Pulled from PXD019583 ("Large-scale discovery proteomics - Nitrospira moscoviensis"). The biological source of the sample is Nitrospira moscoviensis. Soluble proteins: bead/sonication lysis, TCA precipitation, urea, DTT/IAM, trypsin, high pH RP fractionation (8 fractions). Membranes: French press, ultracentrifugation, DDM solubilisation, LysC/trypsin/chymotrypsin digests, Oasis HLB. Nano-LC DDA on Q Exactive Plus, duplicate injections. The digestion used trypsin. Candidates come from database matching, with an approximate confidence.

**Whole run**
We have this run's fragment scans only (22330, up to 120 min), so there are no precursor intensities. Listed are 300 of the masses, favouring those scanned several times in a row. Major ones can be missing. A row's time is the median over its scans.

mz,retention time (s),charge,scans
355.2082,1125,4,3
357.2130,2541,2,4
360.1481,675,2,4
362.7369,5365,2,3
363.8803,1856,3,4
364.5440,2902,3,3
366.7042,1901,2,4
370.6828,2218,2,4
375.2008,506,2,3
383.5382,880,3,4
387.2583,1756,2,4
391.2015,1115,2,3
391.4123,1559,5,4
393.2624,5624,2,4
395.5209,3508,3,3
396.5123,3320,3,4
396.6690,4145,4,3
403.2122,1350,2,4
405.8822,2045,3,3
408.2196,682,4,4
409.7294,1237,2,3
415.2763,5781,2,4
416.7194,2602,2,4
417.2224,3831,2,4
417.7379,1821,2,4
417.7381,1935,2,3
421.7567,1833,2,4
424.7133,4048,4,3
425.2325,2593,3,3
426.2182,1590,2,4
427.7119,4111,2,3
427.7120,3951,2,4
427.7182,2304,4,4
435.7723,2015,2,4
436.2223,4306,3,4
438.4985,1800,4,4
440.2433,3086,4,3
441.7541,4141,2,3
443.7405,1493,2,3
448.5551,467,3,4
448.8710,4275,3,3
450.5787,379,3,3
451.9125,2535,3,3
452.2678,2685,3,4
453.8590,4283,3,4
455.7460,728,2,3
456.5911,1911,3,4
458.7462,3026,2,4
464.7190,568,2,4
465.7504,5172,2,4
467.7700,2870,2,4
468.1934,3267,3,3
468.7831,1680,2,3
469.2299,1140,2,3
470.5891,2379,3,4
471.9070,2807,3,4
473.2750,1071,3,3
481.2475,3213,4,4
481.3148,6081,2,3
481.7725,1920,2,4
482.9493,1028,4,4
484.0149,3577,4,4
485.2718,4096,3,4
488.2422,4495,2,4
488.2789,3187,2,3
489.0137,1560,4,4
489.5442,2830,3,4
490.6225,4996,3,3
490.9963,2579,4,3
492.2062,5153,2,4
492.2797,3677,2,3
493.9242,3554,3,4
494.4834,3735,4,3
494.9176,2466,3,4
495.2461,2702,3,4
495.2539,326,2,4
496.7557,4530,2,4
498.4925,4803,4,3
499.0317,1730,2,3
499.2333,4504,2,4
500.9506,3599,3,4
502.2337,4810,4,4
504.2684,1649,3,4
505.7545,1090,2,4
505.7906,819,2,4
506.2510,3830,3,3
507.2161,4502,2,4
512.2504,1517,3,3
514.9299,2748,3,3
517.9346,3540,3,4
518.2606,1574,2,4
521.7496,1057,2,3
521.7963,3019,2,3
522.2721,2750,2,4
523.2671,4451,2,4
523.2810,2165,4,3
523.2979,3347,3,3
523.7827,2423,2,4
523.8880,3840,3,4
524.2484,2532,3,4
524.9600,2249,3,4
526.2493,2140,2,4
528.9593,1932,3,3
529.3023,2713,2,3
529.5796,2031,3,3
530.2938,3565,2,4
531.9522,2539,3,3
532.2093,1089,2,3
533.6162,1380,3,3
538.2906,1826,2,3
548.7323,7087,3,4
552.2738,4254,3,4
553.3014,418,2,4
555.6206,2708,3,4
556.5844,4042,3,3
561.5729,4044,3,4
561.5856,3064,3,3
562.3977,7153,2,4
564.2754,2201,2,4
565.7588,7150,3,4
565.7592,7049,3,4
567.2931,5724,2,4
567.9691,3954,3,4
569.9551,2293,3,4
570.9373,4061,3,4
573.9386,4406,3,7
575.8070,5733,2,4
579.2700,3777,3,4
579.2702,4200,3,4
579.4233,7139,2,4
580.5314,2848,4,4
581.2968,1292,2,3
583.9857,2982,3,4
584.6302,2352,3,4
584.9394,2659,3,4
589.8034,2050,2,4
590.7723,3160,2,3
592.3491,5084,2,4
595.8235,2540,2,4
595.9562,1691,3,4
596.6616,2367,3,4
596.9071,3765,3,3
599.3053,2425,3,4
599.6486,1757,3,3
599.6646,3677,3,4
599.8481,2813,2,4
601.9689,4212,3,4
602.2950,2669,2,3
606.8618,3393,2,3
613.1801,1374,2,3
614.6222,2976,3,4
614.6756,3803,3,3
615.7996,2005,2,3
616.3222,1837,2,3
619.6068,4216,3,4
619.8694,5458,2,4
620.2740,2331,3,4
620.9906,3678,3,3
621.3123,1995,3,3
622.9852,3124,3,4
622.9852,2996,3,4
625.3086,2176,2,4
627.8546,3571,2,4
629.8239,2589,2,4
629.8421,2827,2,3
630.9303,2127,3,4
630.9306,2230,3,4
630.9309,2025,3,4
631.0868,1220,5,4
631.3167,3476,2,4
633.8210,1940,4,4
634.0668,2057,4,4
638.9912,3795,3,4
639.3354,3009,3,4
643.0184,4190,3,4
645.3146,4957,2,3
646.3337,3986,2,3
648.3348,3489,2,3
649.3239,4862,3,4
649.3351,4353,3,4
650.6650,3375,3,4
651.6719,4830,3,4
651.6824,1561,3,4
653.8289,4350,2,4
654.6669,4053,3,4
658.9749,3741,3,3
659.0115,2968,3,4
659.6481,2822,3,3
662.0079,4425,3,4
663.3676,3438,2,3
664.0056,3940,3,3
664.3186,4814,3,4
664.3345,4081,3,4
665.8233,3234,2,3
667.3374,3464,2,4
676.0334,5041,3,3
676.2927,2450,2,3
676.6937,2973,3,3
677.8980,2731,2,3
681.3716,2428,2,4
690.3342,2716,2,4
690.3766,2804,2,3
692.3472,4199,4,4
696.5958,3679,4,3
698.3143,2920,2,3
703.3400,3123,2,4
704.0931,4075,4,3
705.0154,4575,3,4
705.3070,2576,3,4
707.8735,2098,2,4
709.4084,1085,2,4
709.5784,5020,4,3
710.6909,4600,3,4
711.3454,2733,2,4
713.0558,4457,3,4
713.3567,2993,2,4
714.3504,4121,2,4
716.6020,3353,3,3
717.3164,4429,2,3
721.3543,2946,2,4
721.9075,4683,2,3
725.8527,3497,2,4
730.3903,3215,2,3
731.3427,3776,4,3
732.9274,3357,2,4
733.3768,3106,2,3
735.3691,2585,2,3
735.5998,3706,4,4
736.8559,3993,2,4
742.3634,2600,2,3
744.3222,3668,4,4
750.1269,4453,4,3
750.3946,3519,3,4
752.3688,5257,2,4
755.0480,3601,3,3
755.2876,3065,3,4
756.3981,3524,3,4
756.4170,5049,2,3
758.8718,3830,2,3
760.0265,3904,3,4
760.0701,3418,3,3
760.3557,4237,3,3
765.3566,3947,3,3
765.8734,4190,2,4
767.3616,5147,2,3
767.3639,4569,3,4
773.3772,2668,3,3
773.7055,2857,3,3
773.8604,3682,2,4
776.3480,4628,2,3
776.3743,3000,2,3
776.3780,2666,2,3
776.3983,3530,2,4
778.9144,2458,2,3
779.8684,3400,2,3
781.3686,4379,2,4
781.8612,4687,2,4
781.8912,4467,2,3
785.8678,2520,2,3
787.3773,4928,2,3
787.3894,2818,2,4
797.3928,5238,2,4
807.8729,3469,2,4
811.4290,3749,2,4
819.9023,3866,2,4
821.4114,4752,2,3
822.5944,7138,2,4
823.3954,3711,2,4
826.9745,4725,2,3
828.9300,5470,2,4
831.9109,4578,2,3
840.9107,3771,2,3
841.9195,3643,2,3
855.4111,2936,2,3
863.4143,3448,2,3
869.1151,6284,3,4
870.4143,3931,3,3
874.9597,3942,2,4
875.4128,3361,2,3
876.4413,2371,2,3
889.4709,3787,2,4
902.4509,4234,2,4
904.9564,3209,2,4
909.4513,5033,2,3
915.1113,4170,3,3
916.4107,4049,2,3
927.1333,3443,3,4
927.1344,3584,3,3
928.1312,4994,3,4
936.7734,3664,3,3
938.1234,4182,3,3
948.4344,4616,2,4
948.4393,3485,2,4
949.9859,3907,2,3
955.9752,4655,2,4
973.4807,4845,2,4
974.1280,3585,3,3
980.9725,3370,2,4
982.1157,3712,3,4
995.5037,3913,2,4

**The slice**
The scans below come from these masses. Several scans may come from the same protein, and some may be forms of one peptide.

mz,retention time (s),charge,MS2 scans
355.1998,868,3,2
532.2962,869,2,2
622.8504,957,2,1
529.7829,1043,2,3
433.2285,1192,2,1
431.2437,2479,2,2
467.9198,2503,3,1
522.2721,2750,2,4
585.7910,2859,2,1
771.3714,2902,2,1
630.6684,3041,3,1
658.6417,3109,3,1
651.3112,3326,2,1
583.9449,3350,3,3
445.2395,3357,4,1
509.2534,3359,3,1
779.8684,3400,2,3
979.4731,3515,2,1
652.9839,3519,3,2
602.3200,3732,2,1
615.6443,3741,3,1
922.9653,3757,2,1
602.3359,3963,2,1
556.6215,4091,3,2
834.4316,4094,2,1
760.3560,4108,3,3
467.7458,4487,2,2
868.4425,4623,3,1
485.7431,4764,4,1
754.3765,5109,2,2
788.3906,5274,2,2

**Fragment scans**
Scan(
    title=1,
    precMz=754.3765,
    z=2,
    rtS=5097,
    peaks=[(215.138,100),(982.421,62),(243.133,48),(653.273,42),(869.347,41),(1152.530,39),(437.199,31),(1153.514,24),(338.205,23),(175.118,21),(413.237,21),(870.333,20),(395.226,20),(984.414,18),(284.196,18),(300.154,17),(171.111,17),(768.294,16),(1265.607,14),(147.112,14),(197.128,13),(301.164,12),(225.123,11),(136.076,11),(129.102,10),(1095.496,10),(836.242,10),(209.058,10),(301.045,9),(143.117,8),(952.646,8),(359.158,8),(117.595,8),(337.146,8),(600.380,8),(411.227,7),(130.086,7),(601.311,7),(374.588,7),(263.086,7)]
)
Ion assignments:
- 143.117: int(IG-CO)
- 171.111: int(IG)
- 175.118: y1
- 215.138: a2
- 225.123: b2-H2O
- 243.133: b2
- 263.086: int(MM)
- 284.196: int(IIG)
- 338.205: b3-H2O
- 395.226: b4-H2O
- 413.237: b4
- 437.199: y3
- 653.273: y5
- 768.294: y6
- 869.347: y7
- 982.421: y8
- 1095.496: y9
- 1152.530: y10
- 1265.607: y11
Peptide call: EIIGILTDTDMMR - 99%
Protein: CBS domain-containing protein (NITMOv2_1775, A0A0K2GB69)

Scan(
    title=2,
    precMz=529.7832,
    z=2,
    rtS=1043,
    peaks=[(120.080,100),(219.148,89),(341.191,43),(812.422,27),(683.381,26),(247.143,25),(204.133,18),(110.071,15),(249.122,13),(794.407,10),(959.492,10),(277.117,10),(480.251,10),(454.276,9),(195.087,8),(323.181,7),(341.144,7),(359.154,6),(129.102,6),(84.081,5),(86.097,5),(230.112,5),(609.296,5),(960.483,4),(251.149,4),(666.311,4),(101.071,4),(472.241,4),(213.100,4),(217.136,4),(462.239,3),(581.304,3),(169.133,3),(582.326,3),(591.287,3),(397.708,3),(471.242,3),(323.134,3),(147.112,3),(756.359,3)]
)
Ion assignments:
- 84.081: imm K-NH3
- 86.097: imm L/I
- 101.071: imm Q
- 110.071: imm H
- 120.080: imm F
- 129.102: y1-H2O
- 147.112: y1
- 195.087: int(HG)
- 204.133: y2
- 219.148: a2
- 230.112: int(TQ)
- 247.143: b2
- 249.122: int(FE-CO)
- 251.149: int(IH)
- 277.117: int(FE)
- 323.181: y3-H2O
- 341.144: int(ETQ-H2O)
- 341.191: y3
- 359.154: int(ETQ)
- 397.708: y7-H2O^2
- 454.276: y4
- 471.242: y8-H2O^2
- 472.241: int(ETQI)
- 480.251: y8^2
- 683.381: y6
- 794.407: y7-H2O
- 812.422: y7
- 959.492: y8
Peptide call: VFETQIHGK - 99%
Protein: Putative Nitrite oxidoreductase, beta subunit (NITMOv2_4533, A0A0K2GJX9)

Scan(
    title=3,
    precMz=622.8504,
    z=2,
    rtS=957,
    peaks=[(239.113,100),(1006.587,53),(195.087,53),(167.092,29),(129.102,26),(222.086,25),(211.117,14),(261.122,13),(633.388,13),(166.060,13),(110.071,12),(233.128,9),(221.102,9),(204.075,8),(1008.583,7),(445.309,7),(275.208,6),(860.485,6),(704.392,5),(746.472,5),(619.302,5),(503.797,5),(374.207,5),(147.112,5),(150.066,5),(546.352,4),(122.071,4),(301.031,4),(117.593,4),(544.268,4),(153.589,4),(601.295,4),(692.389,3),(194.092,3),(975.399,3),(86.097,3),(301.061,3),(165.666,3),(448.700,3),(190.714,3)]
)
Ion assignments:
- 86.097: imm L/I
- 110.071: imm H
- 129.102: y1-H2O
- 147.112: y1
- 211.117: a2
- 221.102: b2-H2O
- 233.128: int(PY-CO)
- 239.113: b2
- 261.122: int(PY)
- 275.208: y2
- 374.207: int(PYI)
- 445.309: y4
- 503.797: y9^2
- 546.352: y5
- 619.302: int(PYISTG)
- 633.388: y6
- 746.472: y7
- 1006.587: y9
Peptide call: THPYISTGLKK - 99%
Protein: Diaminopimelate decarboxylase (lysA, A0A0K2G781)

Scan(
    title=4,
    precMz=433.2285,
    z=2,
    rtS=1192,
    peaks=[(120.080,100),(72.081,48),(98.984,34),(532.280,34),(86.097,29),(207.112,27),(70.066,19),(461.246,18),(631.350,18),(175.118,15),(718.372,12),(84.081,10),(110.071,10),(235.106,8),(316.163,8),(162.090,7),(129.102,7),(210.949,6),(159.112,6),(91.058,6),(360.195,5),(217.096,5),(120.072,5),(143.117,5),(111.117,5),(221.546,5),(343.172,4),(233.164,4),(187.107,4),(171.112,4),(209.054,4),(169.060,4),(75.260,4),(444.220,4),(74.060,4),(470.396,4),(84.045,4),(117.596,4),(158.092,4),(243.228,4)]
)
Ion assignments:
- 72.081: imm V
- 74.060: imm T
- 84.045: imm Q-NH3
- 120.080: imm F
- 143.117: int(VA-CO)
- 158.092: y1-NH3
- 159.112: int(SV-CO)
- 171.112: int(VA)
- 175.118: y1
- 187.107: int(SV)
- 207.112: a2
- 217.096: b2-H2O
- 235.106: b2
- 316.163: b3-H2O
- 343.172: y3-NH3
- 360.195: y3
- 444.220: y4-NH3
- 461.246: y4
- 532.280: y5
- 631.350: y6
- 718.372: y7
Peptide call: FSVATGQR - 99%
Protein: Putative Rieske-type ferredoxin (NITMOv2_1742, A0A0K2GC21)

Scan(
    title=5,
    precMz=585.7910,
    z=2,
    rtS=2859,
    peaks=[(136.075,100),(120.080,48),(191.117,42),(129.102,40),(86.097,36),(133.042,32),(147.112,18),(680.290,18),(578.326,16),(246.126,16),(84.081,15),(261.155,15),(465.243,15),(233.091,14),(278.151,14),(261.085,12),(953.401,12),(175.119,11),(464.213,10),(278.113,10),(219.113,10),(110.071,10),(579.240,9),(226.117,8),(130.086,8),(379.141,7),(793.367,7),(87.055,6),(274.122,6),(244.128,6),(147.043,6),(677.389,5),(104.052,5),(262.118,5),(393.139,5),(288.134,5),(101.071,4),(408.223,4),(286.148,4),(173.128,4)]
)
Ion assignments:
- 84.081: imm K-NH3
- 86.097: imm L/I
- 87.055: imm N
- 120.080: imm F
- 129.102: y1-H2O
- 130.086: y1-NH3
- 136.075: imm Y
- 147.112: y1
- 244.128: y2-NH3
- 261.085: b2-NH3
- 261.155: y2
- 262.118: int(FN)
- 278.113: b2
- 393.139: b3
- 408.223: y3
- 465.243: y4
- 578.326: y5
- 677.389: y6
Peptide call: YNDTVLGFNK - 99%
Protein: Putative Nitrite oxidoreductase, beta subunit (NITMOv2_4533, A0A0K2GJX9)

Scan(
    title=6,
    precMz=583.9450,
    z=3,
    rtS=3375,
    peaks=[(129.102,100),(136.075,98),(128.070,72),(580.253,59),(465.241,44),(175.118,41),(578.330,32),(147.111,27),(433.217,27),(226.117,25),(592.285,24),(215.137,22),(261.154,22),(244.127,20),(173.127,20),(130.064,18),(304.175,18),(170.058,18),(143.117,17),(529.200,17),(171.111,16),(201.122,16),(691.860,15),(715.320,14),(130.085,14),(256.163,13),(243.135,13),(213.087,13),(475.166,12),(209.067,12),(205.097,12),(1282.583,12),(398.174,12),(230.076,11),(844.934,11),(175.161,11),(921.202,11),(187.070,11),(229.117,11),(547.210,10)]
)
Against scan 5, the neutral mass is about 579.25 Da heavier. The peaks in common include that scan's y1, y2, y4 and y5.
Ion assignments:
- 129.102: y1-H2O
- 130.085: y1-NH3
- 136.075: imm Y
- 147.111: y1
- 244.127: y2-NH3
- 261.154: y2
- 304.175: b2
- 433.217: b3
- 465.241: y4
- 578.330: y5
- 580.253: b4
- 715.320: y12-NH3^2
Peptide call: RFEM(ox)YNDTVLGFNK - 99%
Protein: Putative Nitrite oxidoreductase, beta subunit (NITMOv2_4533, A0A0K2GJX9)

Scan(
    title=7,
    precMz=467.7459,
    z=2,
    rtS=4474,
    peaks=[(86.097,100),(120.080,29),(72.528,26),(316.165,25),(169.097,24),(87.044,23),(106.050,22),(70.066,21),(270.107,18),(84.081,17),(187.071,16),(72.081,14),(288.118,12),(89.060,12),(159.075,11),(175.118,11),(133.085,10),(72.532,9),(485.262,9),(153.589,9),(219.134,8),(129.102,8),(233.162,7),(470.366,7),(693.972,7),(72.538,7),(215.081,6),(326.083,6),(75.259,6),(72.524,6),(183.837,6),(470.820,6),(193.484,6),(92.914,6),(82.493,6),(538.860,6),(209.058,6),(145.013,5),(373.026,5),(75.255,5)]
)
Ion assignments:
- 70.066: imm P
- 86.097: imm L/I
- 106.050: y1
- 120.080: imm F
- 159.075: a2
- 169.097: int(PA)
- 187.071: b2
- 219.134: y2
- 270.107: b3-H2O
- 288.118: b3
- 316.165: int(PAF)
Peptide call: GETIPAFLS - 95%
Protein: Diaminopimelate decarboxylase (lysA, A0A0K2G781)

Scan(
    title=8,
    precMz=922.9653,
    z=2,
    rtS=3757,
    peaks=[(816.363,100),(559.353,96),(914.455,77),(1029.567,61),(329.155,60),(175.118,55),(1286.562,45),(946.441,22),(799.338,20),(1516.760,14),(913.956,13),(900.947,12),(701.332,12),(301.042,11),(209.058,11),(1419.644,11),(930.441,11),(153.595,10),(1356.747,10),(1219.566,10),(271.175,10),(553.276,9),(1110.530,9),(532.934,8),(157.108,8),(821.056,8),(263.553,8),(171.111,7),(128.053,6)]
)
Ion assignments:
- 157.108: y1-H2O
- 171.111: int(IG)
- 175.118: y1
- 271.175: y2-NH3
- 329.155: b3
- 559.353: y5
- 701.332: b6
- 799.338: b7-NH3
- 816.363: b7
- 913.956: prec-H2O^2
- 914.455: prec-NH3^2
- 1029.567: y10
- 1286.562: b12
- 1356.747: y13
- 1516.760: y14
Peptide call: RGDC(cam)VIDIGANDGTLLR - 90%
Protein: C-methyltransferase (NITMOv2_3502, A0A0K2GGB2)

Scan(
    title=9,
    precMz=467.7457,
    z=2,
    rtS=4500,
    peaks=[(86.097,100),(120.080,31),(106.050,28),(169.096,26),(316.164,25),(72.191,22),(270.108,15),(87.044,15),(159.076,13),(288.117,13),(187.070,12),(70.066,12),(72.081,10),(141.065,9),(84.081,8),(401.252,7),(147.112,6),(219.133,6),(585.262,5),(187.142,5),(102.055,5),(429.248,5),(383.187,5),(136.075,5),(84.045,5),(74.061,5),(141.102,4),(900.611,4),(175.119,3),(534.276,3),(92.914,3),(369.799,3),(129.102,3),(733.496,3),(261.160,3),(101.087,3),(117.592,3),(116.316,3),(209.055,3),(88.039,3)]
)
The same precursor as scan 7 and at about the same time. Recurring here: that scan's b2, b3, y1 and y2.
Ion assignments:
- 70.066: imm P
- 74.061: imm T
- 84.045: imm E-H2O
- 86.097: imm L/I
- 88.039: y1-H2O
- 102.055: imm E
- 106.050: y1
- 120.080: imm F
- 141.102: int(PA-CO)
- 159.076: a2
- 169.096: int(PA)
- 187.070: b2
- 219.133: y2
- 261.160: int(FL)
- 270.108: b3-H2O
- 288.117: b3
- 316.164: int(PAF)
- 383.187: b4-H2O
- 429.248: int(IPAF)
Peptide call: GETIPAFLS - 90%
Protein: Diaminopimelate decarboxylase (lysA, A0A0K2G781)

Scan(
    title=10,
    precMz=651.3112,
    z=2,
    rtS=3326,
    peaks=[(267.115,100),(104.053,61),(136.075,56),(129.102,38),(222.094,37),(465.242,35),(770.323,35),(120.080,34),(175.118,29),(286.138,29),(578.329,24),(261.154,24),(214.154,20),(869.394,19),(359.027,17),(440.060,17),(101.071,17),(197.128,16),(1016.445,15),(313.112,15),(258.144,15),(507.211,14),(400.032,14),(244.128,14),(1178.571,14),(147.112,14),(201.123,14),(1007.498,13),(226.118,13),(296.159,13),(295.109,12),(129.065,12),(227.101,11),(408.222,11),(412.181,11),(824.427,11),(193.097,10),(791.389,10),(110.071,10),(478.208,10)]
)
Relative to scan 5, the neutral mass is about 131.04 Da heavier. The peaks in common include scan 5's y1, y2, y3, y4 and y5.
Ion assignments:
- 104.053: imm M
- 120.080: imm F
- 129.102: y1-H2O
- 136.075: imm Y
- 147.112: y1
- 201.123: int(TV)
- 244.128: y2-NH3
- 261.154: y2
- 267.115: a2
- 295.109: b2
- 408.222: y3
- 465.242: y4
- 578.329: y5
Peptide call: MYNDTVLGFNK - 99%
Protein: Putative Nitrite oxidoreductase, beta subunit (NITMOv2_4533, A0A0K2GJX9)

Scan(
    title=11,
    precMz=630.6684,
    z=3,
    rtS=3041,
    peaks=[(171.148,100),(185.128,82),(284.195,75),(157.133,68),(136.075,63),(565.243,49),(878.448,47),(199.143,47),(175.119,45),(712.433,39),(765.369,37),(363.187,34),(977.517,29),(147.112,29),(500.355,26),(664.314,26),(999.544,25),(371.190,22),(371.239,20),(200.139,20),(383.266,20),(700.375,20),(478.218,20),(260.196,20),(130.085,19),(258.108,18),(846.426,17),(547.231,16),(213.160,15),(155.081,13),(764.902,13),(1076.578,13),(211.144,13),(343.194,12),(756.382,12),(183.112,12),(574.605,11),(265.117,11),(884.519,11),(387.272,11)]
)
Ion assignments:
- 136.075: imm Y
- 171.148: a2
- 175.119: y1
- 199.143: b2
- 387.272: y3
- 500.355: y4
- 700.375: y14^2
- 712.433: y6
- 756.382: y15-NH3^2
- 764.902: y15^2
- 846.426: y16^2
- 884.519: y8
- 999.544: y9
Peptide call: VVYEGGGTKDATPDLLVR - 99%
Protein: Peptidase C14 caspase domain-containing protein (NITMOv2_3684, A0A0K2GGK9)

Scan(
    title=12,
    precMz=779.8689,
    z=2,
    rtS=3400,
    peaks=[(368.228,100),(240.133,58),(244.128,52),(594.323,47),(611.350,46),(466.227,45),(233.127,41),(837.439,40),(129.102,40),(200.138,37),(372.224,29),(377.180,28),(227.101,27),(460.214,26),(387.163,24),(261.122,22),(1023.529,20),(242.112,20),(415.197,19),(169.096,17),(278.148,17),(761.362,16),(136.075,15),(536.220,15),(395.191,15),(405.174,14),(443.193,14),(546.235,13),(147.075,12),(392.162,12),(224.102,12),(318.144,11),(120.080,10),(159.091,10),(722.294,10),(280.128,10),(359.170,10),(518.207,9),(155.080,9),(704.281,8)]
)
Ion assignments:
- 136.075: imm Y
- 147.075: y1
- 155.080: int(GP)
- 159.091: imm W
- 169.096: int(PA)
- 200.138: int(AK)
- 224.102: b3-H2O
- 227.101: y2-NH3
- 233.127: int(PY-CO)
- 240.133: int(PAA)
- 242.112: b3
- 244.128: y2
- 261.122: int(PY)
- 318.144: int(GPY)
- 368.228: int(PAAK)
- 372.224: y3
- 377.180: a4
- 387.163: b4-H2O
- 392.162: int(PYM)
- 395.191: int(PEPA)
- 405.174: b4
- 466.227: int(PEPAA)
- 518.207: b5-H2O
- 536.220: b5
- 594.323: y6-NH3
- 611.350: y6
- 704.281: b6-H2O
- 722.294: b6
- 837.439: y8
- 1023.529: y9
Peptide call: SGPYMWPEPAAKPQ - 99%
Protein: NADH-quinone oxidoreductase, subunit E (nuoE, A0A0K2G7N5)

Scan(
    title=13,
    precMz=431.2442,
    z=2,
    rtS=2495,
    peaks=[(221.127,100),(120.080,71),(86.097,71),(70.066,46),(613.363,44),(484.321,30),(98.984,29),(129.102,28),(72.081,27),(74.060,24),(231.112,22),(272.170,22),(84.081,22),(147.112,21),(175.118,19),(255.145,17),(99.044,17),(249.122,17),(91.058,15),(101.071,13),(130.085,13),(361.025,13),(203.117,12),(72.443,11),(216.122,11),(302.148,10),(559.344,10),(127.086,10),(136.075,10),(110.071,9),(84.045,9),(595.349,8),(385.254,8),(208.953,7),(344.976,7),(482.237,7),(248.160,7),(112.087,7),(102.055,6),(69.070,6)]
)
Ion assignments:
- 70.066: imm P
- 72.081: imm V
- 74.060: a1
- 84.045: imm E-H2O
- 86.097: imm L/I
- 102.055: imm E
- 112.087: imm R-NH3
- 120.080: imm F
- 175.118: y1
- 221.127: a2
- 231.112: b2-H2O
- 249.122: b2
- 255.145: y2-NH3
- 272.170: y2
- 385.254: y3
- 484.321: y4
- 595.349: y5-H2O
- 613.363: y5
Peptide call: TFEVIPR - 99%
Protein: Putative Nitrite oxidoreductase, membrane subunit (NITMOv2_3617, A0A0K2GGP7)

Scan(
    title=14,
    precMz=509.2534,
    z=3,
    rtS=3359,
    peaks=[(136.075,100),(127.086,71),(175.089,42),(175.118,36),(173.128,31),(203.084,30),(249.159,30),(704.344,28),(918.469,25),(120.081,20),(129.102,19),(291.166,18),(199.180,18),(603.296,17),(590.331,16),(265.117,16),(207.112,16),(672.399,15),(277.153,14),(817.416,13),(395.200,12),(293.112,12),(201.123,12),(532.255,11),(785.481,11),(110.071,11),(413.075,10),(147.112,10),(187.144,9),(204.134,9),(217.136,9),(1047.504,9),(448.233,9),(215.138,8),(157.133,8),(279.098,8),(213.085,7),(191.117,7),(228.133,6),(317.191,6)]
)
Ion assignments:
- 110.071: imm H
- 136.075: imm Y
- 175.089: a2
- 175.118: y1
- 187.144: int(TL-CO)
- 203.084: b2
- 215.138: int(TL)
- 249.159: int(LY-CO)
- 265.117: int(YE-CO)
- 277.153: int(LY)
- 293.112: int(YE)
- 395.200: y3
- 532.255: y4
- 603.296: y5
- 704.344: y6
- 817.416: y7
- 918.469: y8
- 1047.504: y9
Peptide call: AMLYETLTAHGYR - 99%
Protein: Response regulatory domain-containing protein (NITMOv2_3912, A0A0K2GH57)

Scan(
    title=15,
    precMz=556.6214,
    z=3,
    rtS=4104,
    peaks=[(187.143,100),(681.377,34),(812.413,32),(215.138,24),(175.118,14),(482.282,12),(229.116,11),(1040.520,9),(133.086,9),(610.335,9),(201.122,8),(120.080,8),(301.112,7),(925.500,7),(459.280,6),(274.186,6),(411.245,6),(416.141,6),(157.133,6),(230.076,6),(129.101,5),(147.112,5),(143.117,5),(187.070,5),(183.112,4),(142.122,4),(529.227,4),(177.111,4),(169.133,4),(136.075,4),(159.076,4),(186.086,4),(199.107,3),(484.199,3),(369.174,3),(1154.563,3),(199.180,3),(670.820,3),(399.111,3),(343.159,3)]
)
Ion assignments:
- 159.076: int(DA-CO)
- 175.118: y1
- 186.086: int(AN)
- 187.070: int(DA)
- 187.143: a2
- 201.122: int(LD-CO)
- 215.138: b2
- 229.116: int(LD)
- 230.076: int(ND)
- 274.186: y2
- 301.112: int(DAN)
- 343.159: int(NDL)
- 411.245: y3
- 416.141: int(DAND)
- 482.282: y4
- 610.335: y5
- 670.820: y12^2
- 681.377: y6
- 812.413: y7
- 925.500: y8
- 1040.520: y9
- 1154.563: y10
Peptide call: TLLDANDLMAQAHVR - 99%
Protein: CBS domain-containing protein (NITMOv2_1775, A0A0K2GB69)

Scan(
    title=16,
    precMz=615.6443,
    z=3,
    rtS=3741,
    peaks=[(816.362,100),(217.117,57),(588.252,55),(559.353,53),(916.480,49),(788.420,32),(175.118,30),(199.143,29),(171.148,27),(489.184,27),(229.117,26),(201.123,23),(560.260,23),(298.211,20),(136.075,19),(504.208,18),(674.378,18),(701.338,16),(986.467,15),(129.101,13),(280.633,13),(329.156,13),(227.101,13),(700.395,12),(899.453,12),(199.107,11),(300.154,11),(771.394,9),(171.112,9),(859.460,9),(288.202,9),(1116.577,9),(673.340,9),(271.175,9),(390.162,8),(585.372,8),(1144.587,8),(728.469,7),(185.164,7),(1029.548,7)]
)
Same neutral mass as scan 8, in a different charge state and at about the same time. Recurring here: scan 8's b3, b6, b7, y1 and y5.
Ion assignments:
- 171.112: int(IG)
- 175.118: y1
- 201.123: int(ID-CO)
- 229.117: int(ID)
- 271.175: y2-NH3
- 288.202: y2
- 329.156: b3
- 489.184: b4
- 559.353: y5
- 560.260: a5
- 588.252: b5
- 673.340: a6
- 674.378: y6
- 701.338: b6
- 771.394: y7-NH3
- 788.420: y7
- 816.362: b7
- 859.460: y8
- 899.453: y9-NH3
- 916.480: y9
- 986.467: b9
- 1144.587: y11
Peptide call: RGDC(cam)VIDIGANDGTLLR - 99%
Protein: C-methyltransferase (NITMOv2_3502, A0A0K2GGB2)

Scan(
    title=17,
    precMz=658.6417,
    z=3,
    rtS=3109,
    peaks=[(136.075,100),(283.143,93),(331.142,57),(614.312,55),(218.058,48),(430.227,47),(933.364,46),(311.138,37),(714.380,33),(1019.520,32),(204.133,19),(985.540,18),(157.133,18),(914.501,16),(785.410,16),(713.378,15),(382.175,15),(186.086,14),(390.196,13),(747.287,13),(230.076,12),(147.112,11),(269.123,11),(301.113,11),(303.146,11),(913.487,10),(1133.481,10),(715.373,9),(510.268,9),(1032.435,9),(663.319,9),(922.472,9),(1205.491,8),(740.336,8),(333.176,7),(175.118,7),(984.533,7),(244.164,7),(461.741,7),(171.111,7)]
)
Ion assignments:
- 136.075: imm Y
- 147.112: y1
- 171.111: int(LG)
- 186.086: int(NA)
- 204.133: y2
- 230.076: int(DN)
- 283.143: a2
- 301.113: int(DNA)
- 311.138: b2
- 333.176: y3
- 382.175: b3
- 390.196: y4
- 461.741: y10^2
- 510.268: y11^2
- 714.380: y8
- 740.336: y15^2
- 785.410: y9
- 922.472: y10
- 1019.520: y11
Peptide call: FYAIDNAC(cam)PHAGGPLGEGK - 99%
Protein: Putative Rieske-type ferredoxin (NITMOv2_1742, A0A0K2GC21)
Another precursor seems to contribute: C(cam)GLASIVPSPGEK (2+), giving b2 218.058, b3 331.142, y4 430.227, y6 614.312, y7 713.378, y10 984.533

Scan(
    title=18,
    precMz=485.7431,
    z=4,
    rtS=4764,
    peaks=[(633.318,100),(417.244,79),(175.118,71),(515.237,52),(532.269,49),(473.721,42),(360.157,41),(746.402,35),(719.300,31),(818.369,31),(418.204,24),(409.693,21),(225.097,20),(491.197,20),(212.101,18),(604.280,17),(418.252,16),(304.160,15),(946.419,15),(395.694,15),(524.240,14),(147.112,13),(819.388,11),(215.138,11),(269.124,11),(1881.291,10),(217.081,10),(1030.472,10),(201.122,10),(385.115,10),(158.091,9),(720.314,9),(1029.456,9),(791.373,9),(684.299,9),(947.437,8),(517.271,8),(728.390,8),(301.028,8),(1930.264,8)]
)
Ion assignments:
- 158.091: y1-NH3
- 175.118: y1
- 215.138: int(IT)
- 217.081: int(TD)
- 225.097: b2
- 304.160: y2
- 360.157: b6^2
- 409.693: b7^2
- 417.244: y3
- 473.721: b8^2
- 491.197: b4
- 515.237: y4-NH3
- 524.240: b9^2
- 532.269: y4
- 604.280: b5
- 633.318: y5
- 719.300: b6
- 728.390: y6-H2O
- 746.402: y6
- 818.369: b7
- 1029.456: b9-H2O
Peptide call: SHEHIDVQTFITDLER - 99%
Protein: Penicillin-binding protein activator LpoB (NITMOv2_3177, A0A0K2GF46)

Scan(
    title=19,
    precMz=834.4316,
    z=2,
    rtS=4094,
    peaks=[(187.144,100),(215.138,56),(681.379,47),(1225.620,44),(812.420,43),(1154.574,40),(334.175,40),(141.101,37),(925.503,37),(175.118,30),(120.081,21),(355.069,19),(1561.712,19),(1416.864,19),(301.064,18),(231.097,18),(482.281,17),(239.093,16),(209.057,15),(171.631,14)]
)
Same neutral mass as scan 15, in a different charge state and at about the same time. The peaks in common include scan 15's b2, y1, y4, y6, y7, y8 and y10.
Ion assignments:
- 175.118: y1
- 187.144: a2
- 215.138: b2
- 482.281: y4
- 681.379: y6
- 812.420: y7
- 925.503: y8
- 1154.574: y10
- 1225.620: y11
Peptide call: TLLDANDLMAQAHVR - 90%
Protein: CBS domain-containing protein (NITMOv2_1775, A0A0K2GB69)

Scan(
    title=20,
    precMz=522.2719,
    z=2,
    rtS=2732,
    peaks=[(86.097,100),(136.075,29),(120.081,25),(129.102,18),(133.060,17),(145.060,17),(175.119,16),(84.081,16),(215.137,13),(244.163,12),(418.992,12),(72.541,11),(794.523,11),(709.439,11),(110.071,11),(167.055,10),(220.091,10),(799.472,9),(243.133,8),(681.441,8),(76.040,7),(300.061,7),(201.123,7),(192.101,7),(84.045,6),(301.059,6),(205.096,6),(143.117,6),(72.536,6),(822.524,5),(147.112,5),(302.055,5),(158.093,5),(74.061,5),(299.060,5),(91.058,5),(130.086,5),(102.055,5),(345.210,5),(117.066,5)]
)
Ion assignments: none
Peptide call: no peptide assigned

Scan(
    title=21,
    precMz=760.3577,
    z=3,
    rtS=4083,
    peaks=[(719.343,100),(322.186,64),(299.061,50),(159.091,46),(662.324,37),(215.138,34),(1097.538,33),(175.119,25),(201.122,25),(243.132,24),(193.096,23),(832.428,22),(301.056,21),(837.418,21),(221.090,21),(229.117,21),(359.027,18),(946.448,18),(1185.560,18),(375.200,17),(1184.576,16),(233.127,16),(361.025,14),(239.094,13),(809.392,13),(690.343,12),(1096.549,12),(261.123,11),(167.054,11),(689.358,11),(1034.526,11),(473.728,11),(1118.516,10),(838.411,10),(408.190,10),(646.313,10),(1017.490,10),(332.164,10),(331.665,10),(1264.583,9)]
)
Ion assignments: none
Peptide call: unknown

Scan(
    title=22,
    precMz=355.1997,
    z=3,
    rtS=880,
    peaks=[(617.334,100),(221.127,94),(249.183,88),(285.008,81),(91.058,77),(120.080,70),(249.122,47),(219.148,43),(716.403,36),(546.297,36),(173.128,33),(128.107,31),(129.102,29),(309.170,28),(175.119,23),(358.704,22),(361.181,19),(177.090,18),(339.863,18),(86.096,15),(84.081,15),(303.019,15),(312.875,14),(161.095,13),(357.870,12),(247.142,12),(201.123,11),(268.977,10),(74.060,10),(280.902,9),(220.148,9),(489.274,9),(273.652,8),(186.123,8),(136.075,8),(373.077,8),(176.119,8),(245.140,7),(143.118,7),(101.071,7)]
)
Ion assignments:
- 74.060: imm T
- 84.081: imm K-NH3
- 120.080: imm F
- 173.128: a2
- 175.119: y1
- 201.123: b2
- 245.140: y4^2
- 273.652: y5^2
- 309.170: y6^2
- 358.704: y7^2
- 361.181: y3
- 489.274: y4
- 546.297: y5
- 617.334: y6
- 716.403: y7
Peptide call: VTFVAGKGER - 99%
Protein: Penicillin-binding protein activator LpoB (NITMOv2_3177, A0A0K2GF46)

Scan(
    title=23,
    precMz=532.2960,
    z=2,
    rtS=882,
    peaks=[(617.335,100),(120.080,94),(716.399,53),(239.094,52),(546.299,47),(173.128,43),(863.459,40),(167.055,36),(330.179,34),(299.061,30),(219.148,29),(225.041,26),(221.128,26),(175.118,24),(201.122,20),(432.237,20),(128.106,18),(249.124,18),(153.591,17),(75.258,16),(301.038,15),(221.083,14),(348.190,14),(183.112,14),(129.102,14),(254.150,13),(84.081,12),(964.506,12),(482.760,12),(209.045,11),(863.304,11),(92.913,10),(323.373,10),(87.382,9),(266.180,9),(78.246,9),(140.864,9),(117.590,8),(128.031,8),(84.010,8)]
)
Same neutral mass as scan 22, in a different charge state and at about the same time. The peaks in common include that scan's b2, y1, y5, y6 and y7.
Ion assignments:
- 84.081: imm K-NH3
- 120.080: imm F
- 173.128: a2
- 175.118: y1
- 183.112: b2-H2O
- 201.122: b2
- 221.128: int(TF-CO)
- 249.124: int(TF)
- 330.179: b3-H2O
- 348.190: b3
- 432.237: y8^2
- 482.760: y9^2
- 546.299: y5
- 617.335: y6
- 716.399: y7
- 863.459: y8
- 964.506: y9
Peptide call: VTFVAGKGER - 99%
Protein: Penicillin-binding protein activator LpoB (NITMOv2_3177, A0A0K2GF46)

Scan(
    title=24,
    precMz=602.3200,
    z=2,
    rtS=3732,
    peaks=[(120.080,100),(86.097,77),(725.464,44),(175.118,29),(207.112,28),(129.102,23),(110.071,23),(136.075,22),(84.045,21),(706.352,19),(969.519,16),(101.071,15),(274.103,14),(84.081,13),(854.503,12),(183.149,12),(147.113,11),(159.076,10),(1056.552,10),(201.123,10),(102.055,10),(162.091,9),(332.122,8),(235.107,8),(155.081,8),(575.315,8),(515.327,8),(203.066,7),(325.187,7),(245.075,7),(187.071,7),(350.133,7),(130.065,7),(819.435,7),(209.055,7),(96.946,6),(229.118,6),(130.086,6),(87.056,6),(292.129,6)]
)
Ion assignments:
- 84.045: imm E-H2O
- 86.097: imm L/I
- 87.056: imm N
- 102.055: imm E
- 120.080: imm F
- 175.118: y1
- 203.066: int(SD)
- 207.112: a2
- 235.107: b2
- 245.075: int(DE)
- 325.187: int(PIN)
- 332.122: b3-H2O
- 350.133: b3
- 515.327: y4
- 725.464: y6
- 854.503: y7
- 1056.552: y9
Peptide call: FSDEPINLIR - 99%
Protein: Uncharacterized protein (NITMOv2_4829, A0A0K2GKP8)
Another precursor seems to contribute: SADLLMASIER (2+), giving b2 159.076, b3 274.103, y5 575.315, y6 706.352, y7 819.435

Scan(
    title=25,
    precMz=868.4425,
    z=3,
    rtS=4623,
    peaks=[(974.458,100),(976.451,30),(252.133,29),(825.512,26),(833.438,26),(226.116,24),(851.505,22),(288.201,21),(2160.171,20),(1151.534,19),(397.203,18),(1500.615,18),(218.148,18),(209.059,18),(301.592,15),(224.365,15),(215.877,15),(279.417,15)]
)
Ion assignments:
- 288.201: y2
- 397.203: b4
- 974.458: y8
Peptide call: IDPAPAPISAQPATAVQPEEMAELR picked at isotope +1 - 60%
Protein: Uncharacterized protein (NITMOv2_4829, A0A0K2GKP8), if the peptide is right

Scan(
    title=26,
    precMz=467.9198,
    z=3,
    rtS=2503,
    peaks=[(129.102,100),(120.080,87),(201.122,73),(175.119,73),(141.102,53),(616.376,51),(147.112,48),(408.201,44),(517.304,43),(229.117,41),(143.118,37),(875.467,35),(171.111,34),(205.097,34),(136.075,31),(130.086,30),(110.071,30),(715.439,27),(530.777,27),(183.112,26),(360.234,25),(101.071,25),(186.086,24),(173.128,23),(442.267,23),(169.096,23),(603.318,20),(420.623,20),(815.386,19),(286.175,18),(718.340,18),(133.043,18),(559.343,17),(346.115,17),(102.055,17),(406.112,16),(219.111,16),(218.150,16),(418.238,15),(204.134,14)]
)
Ion assignments:
- 101.071: imm Q
- 133.043: imm C(cam)
- 175.119: y1
- 201.122: a2
- 229.117: b2
- 346.115: int(GQC(cam))
- 418.238: y3
- 517.304: y4
- 530.777: y9^2
- 616.376: y5
- 715.439: y6
- 875.467: y7
Peptide call: LDIGQC(cam)VVVKDR - 99%
Protein: UDP-2,3-diacylglucosamine pyrophosphatase (NITMOv2_3535, A0A0K2GH48)

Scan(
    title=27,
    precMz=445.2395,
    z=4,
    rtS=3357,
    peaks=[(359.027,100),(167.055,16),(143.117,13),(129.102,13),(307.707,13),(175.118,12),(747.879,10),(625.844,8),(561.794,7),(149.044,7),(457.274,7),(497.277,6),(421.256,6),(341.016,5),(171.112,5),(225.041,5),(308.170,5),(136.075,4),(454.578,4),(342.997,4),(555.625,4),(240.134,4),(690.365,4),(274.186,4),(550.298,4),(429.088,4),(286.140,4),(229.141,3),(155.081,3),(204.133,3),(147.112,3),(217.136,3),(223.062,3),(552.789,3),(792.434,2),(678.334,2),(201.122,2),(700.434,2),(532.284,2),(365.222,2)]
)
Ion assignments:
- 136.075: imm Y
- 143.117: a2
- 171.112: b2
- 175.118: y1
- 286.140: int(GLD)
- 307.707: y5^2
- 365.222: y6^2
- 497.277: y8^2
- 552.789: y9-H2O^2
- 555.625: y14^3
- 561.794: y9^2
- 625.844: y10^2
- 690.365: y11^2
- 747.879: y12^2
Peptide call: LGLDEKETYDALVRR - 99%
Protein: C-methyltransferase (NITMOv2_3502, A0A0K2GGB2)

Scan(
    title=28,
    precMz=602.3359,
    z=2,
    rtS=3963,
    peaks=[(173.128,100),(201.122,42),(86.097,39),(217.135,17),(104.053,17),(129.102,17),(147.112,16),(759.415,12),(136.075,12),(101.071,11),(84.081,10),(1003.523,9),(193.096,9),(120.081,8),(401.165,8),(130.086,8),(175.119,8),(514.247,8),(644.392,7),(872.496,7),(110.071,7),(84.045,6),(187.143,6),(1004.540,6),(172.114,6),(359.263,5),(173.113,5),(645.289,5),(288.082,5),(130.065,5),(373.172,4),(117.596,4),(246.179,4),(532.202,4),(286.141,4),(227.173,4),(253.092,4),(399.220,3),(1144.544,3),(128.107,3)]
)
Ion assignments:
- 84.081: imm K-NH3
- 86.097: imm L/I
- 104.053: imm M
- 129.102: y1-H2O
- 130.086: y1-NH3
- 147.112: y1
- 173.128: a2
- 201.122: b2
- 227.173: int(LL)
- 246.179: y2
- 288.082: int(DGD)
- 359.263: y3
- 399.220: int(GDLL)
- 401.165: int(LDGD)
- 644.392: y6
- 759.415: y7
- 872.496: y8
Peptide call: TVMLDGDLLVK - 99%
Protein: UDP-2,3-diacylglucosamine pyrophosphatase (NITMOv2_3535, A0A0K2GH48)

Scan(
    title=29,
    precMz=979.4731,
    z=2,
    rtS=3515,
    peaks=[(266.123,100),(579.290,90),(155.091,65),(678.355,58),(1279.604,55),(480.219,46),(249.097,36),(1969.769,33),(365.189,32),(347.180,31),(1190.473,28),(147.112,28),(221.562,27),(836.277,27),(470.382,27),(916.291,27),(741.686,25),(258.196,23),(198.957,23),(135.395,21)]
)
Ion assignments:
- 147.112: y1
- 249.097: b2-NH3
- 266.123: b2
- 347.180: b3-H2O
- 365.189: b3
- 480.219: b4
- 579.290: b5
- 678.355: b6
- 1279.604: y12
Peptide call: HQVDVVGPVC(cam)ESGDFLAK picked at isotope +1 - 90%
Protein: Diaminopimelate decarboxylase (lysA, A0A0K2G781)

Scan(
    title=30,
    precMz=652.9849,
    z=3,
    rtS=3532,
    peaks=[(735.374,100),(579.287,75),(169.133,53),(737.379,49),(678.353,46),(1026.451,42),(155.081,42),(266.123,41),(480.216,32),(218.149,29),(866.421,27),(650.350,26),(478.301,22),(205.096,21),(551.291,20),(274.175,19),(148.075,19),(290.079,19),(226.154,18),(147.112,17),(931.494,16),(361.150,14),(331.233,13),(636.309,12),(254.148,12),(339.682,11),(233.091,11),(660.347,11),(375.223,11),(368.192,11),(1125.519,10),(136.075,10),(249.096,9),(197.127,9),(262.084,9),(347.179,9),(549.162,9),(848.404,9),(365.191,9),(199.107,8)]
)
Ion assignments:
- 147.112: y1
- 155.081: int(GP)
- 169.133: int(PV-CO)
- 197.127: int(PV)
- 218.149: y2
- 249.096: b2-NH3
- 254.148: int(VGP)
- 262.084: int(C(cam)E-CO)
- 266.123: b2
- 290.079: int(C(cam)E)
- 331.233: y3
- 339.682: b6^2
- 347.179: b3-H2O
- 365.191: b3
- 368.192: b7^2
- 478.301: y4
- 480.216: b4
- 551.291: a5
- 579.287: b5
- 650.350: y6
- 660.347: b6-H2O
- 678.353: b6
- 735.374: b7
- 737.379: y7
- 848.404: y8-H2O
- 866.421: y8
- 931.494: b9
- 1026.451: y9
- 1125.519: y10
Peptide call: HQVDVVGPVC(cam)ESGDFLAK - 99%
Protein: Diaminopimelate decarboxylase (lysA, A0A0K2G781)

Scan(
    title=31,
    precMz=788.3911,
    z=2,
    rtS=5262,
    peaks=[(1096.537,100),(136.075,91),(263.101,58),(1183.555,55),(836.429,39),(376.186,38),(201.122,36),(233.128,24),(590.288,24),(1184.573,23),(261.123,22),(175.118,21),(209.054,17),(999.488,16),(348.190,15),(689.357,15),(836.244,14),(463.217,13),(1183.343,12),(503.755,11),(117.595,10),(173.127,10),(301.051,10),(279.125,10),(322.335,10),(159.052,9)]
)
Ion assignments: none
Peptide call: none found

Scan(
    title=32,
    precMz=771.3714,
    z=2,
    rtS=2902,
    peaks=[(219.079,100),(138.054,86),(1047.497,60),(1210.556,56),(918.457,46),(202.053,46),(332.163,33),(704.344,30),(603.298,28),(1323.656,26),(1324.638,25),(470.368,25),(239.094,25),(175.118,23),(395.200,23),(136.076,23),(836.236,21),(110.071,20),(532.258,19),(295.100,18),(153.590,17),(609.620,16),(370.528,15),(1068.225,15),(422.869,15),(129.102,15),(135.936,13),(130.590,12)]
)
Against scan 14, the neutral mass is about 15.99 Da heavier. Shared peaks include scan 14's y1, y3, y4, y5 and y6. Shifted by that mass: scan 14's b2 to 219.079.
Ion assignments:
- 110.071: imm H
- 136.076: imm Y
- 175.118: y1
- 219.079: b2
- 332.163: b3
- 395.200: y3
- 532.258: y4
- 603.298: y5
- 704.344: y6
- 1323.656: y11
Peptide call: AM(ox)LYETLTAHGYR - 99%
Protein: Response regulatory domain-containing protein (NITMOv2_3912, A0A0K2GH57)

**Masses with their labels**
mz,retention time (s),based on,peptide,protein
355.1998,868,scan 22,VTFVAGKGER,Penicillin-binding protein activator LpoB (A0A0K2GF46)
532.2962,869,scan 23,VTFVAGKGER,Penicillin-binding protein activator LpoB (A0A0K2GF46)
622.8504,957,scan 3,THPYISTGLKK,lysA
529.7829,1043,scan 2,VFETQIHGK,"Putative Nitrite oxidoreductase, beta subunit (A0A0K2GJX9)"
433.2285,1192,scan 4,FSVATGQR,Putative Rieske-type ferredoxin (A0A0K2GC21)
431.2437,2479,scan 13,TFEVIPR,"Putative Nitrite oxidoreductase, membrane subunit (A0A0K2GGP7)"
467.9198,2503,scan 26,LDIGQC(cam)VVVKDR,"UDP-2,3-diacylglucosamine pyrophosphatase (A0A0K2GH48)"
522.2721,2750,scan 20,unknown,-
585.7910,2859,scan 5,YNDTVLGFNK,"Putative Nitrite oxidoreductase, beta subunit (A0A0K2GJX9)"
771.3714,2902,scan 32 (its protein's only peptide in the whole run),AM(ox)LYETLTAHGYR,Response regulatory domain-containing protein (A0A0K2GH57) (rests on one peptide)
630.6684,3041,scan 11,VVYEGGGTKDATPDLLVR,Peptidase C14 caspase domain-containing protein (A0A0K2GGK9)
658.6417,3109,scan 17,FYAIDNAC(cam)PHAGGPLGEGK,Putative Rieske-type ferredoxin (A0A0K2GC21)
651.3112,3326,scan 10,MYNDTVLGFNK,"Putative Nitrite oxidoreductase, beta subunit (A0A0K2GJX9)"
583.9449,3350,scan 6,RFEM(ox)YNDTVLGFNK,"Putative Nitrite oxidoreductase, beta subunit (A0A0K2GJX9)"
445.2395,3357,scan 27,LGLDEKETYDALVRR,C-methyltransferase (A0A0K2GGB2)
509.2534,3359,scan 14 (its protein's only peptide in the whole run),AMLYETLTAHGYR,Response regulatory domain-containing protein (A0A0K2GH57) (rests on one peptide)
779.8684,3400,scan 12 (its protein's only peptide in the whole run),SGPYMWPEPAAKPQ,nuoE (rests on one peptide)
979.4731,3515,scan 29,HQVDVVGPVC(cam)ESGDFLAK picked at isotope +1,lysA
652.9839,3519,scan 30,HQVDVVGPVC(cam)ESGDFLAK,lysA
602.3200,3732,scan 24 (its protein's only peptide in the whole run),FSDEPINLIR,Uncharacterized protein (A0A0K2GKP8) (rests on one peptide)
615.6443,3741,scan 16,RGDC(cam)VIDIGANDGTLLR,C-methyltransferase (A0A0K2GGB2)
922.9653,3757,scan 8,RGDC(cam)VIDIGANDGTLLR,C-methyltransferase (A0A0K2GGB2)
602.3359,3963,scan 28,TVMLDGDLLVK,"UDP-2,3-diacylglucosamine pyrophosphatase (A0A0K2GH48)"
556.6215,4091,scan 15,TLLDANDLMAQAHVR,CBS domain-containing protein (A0A0K2GB69)
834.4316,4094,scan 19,TLLDANDLMAQAHVR,CBS domain-containing protein (A0A0K2GB69)
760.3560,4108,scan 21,unknown,-
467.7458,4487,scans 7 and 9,GETIPAFLS,lysA
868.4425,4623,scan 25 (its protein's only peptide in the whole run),IDPAPAPISAQPATAVQPEEMAELR picked at isotope +1 (uncertain),"Uncharacterized protein (A0A0K2GKP8), if the peptide is right (rests on one peptide)"
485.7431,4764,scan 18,SHEHIDVQTFITDLER,Penicillin-binding protein activator LpoB (A0A0K2GF46)
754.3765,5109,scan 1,EIIGILTDTDMMR,CBS domain-containing protein (A0A0K2GB69)
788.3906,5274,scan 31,unknown,-

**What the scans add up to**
- Scans 1, 15 and 19: 2 peptides of CBS domain-containing protein (NITMOv2_1775, A0A0K2GB69). These scans cover residues 45-57 and 87-101 of its 130 residues.
- Scans 2, 5, 6 and 10: 4 peptides of Putative Nitrite oxidoreductase, beta subunit (NITMOv2_4533, A0A0K2GJX9). These scans cover residues 382-404 of its 429 residues.
- Scans 3, 7, 9, 29 and 30: 3 peptides of Diaminopimelate decarboxylase (lysA, A0A0K2G781). These scans cover residues 158-168, 335-352 and 412-420 of its 420 residues.
- Scans 4 and 17: 2 peptides of Putative Rieske-type ferredoxin (NITMOv2_1742, A0A0K2GC21). These scans cover residues 44-62 and 78-85 of its 116 residues.
- Scans 8, 16 and 27: 2 peptides of C-methyltransferase (NITMOv2_3502, A0A0K2GGB2). These scans cover residues 107-123 and 293-307 of its 425 residues.
- Scans 18, 22 and 23: 2 peptides of Penicillin-binding protein activator LpoB (NITMOv2_3177, A0A0K2GF46). These scans cover residues 87-102 and 110-119 of its 203 residues.
- Scans 26 and 28: 2 peptides of UDP-2,3-diacylglucosamine pyrophosphatase (NITMOv2_3535, A0A0K2GH48). These scans cover residues 172-183 and 251-261 of its 280 residues.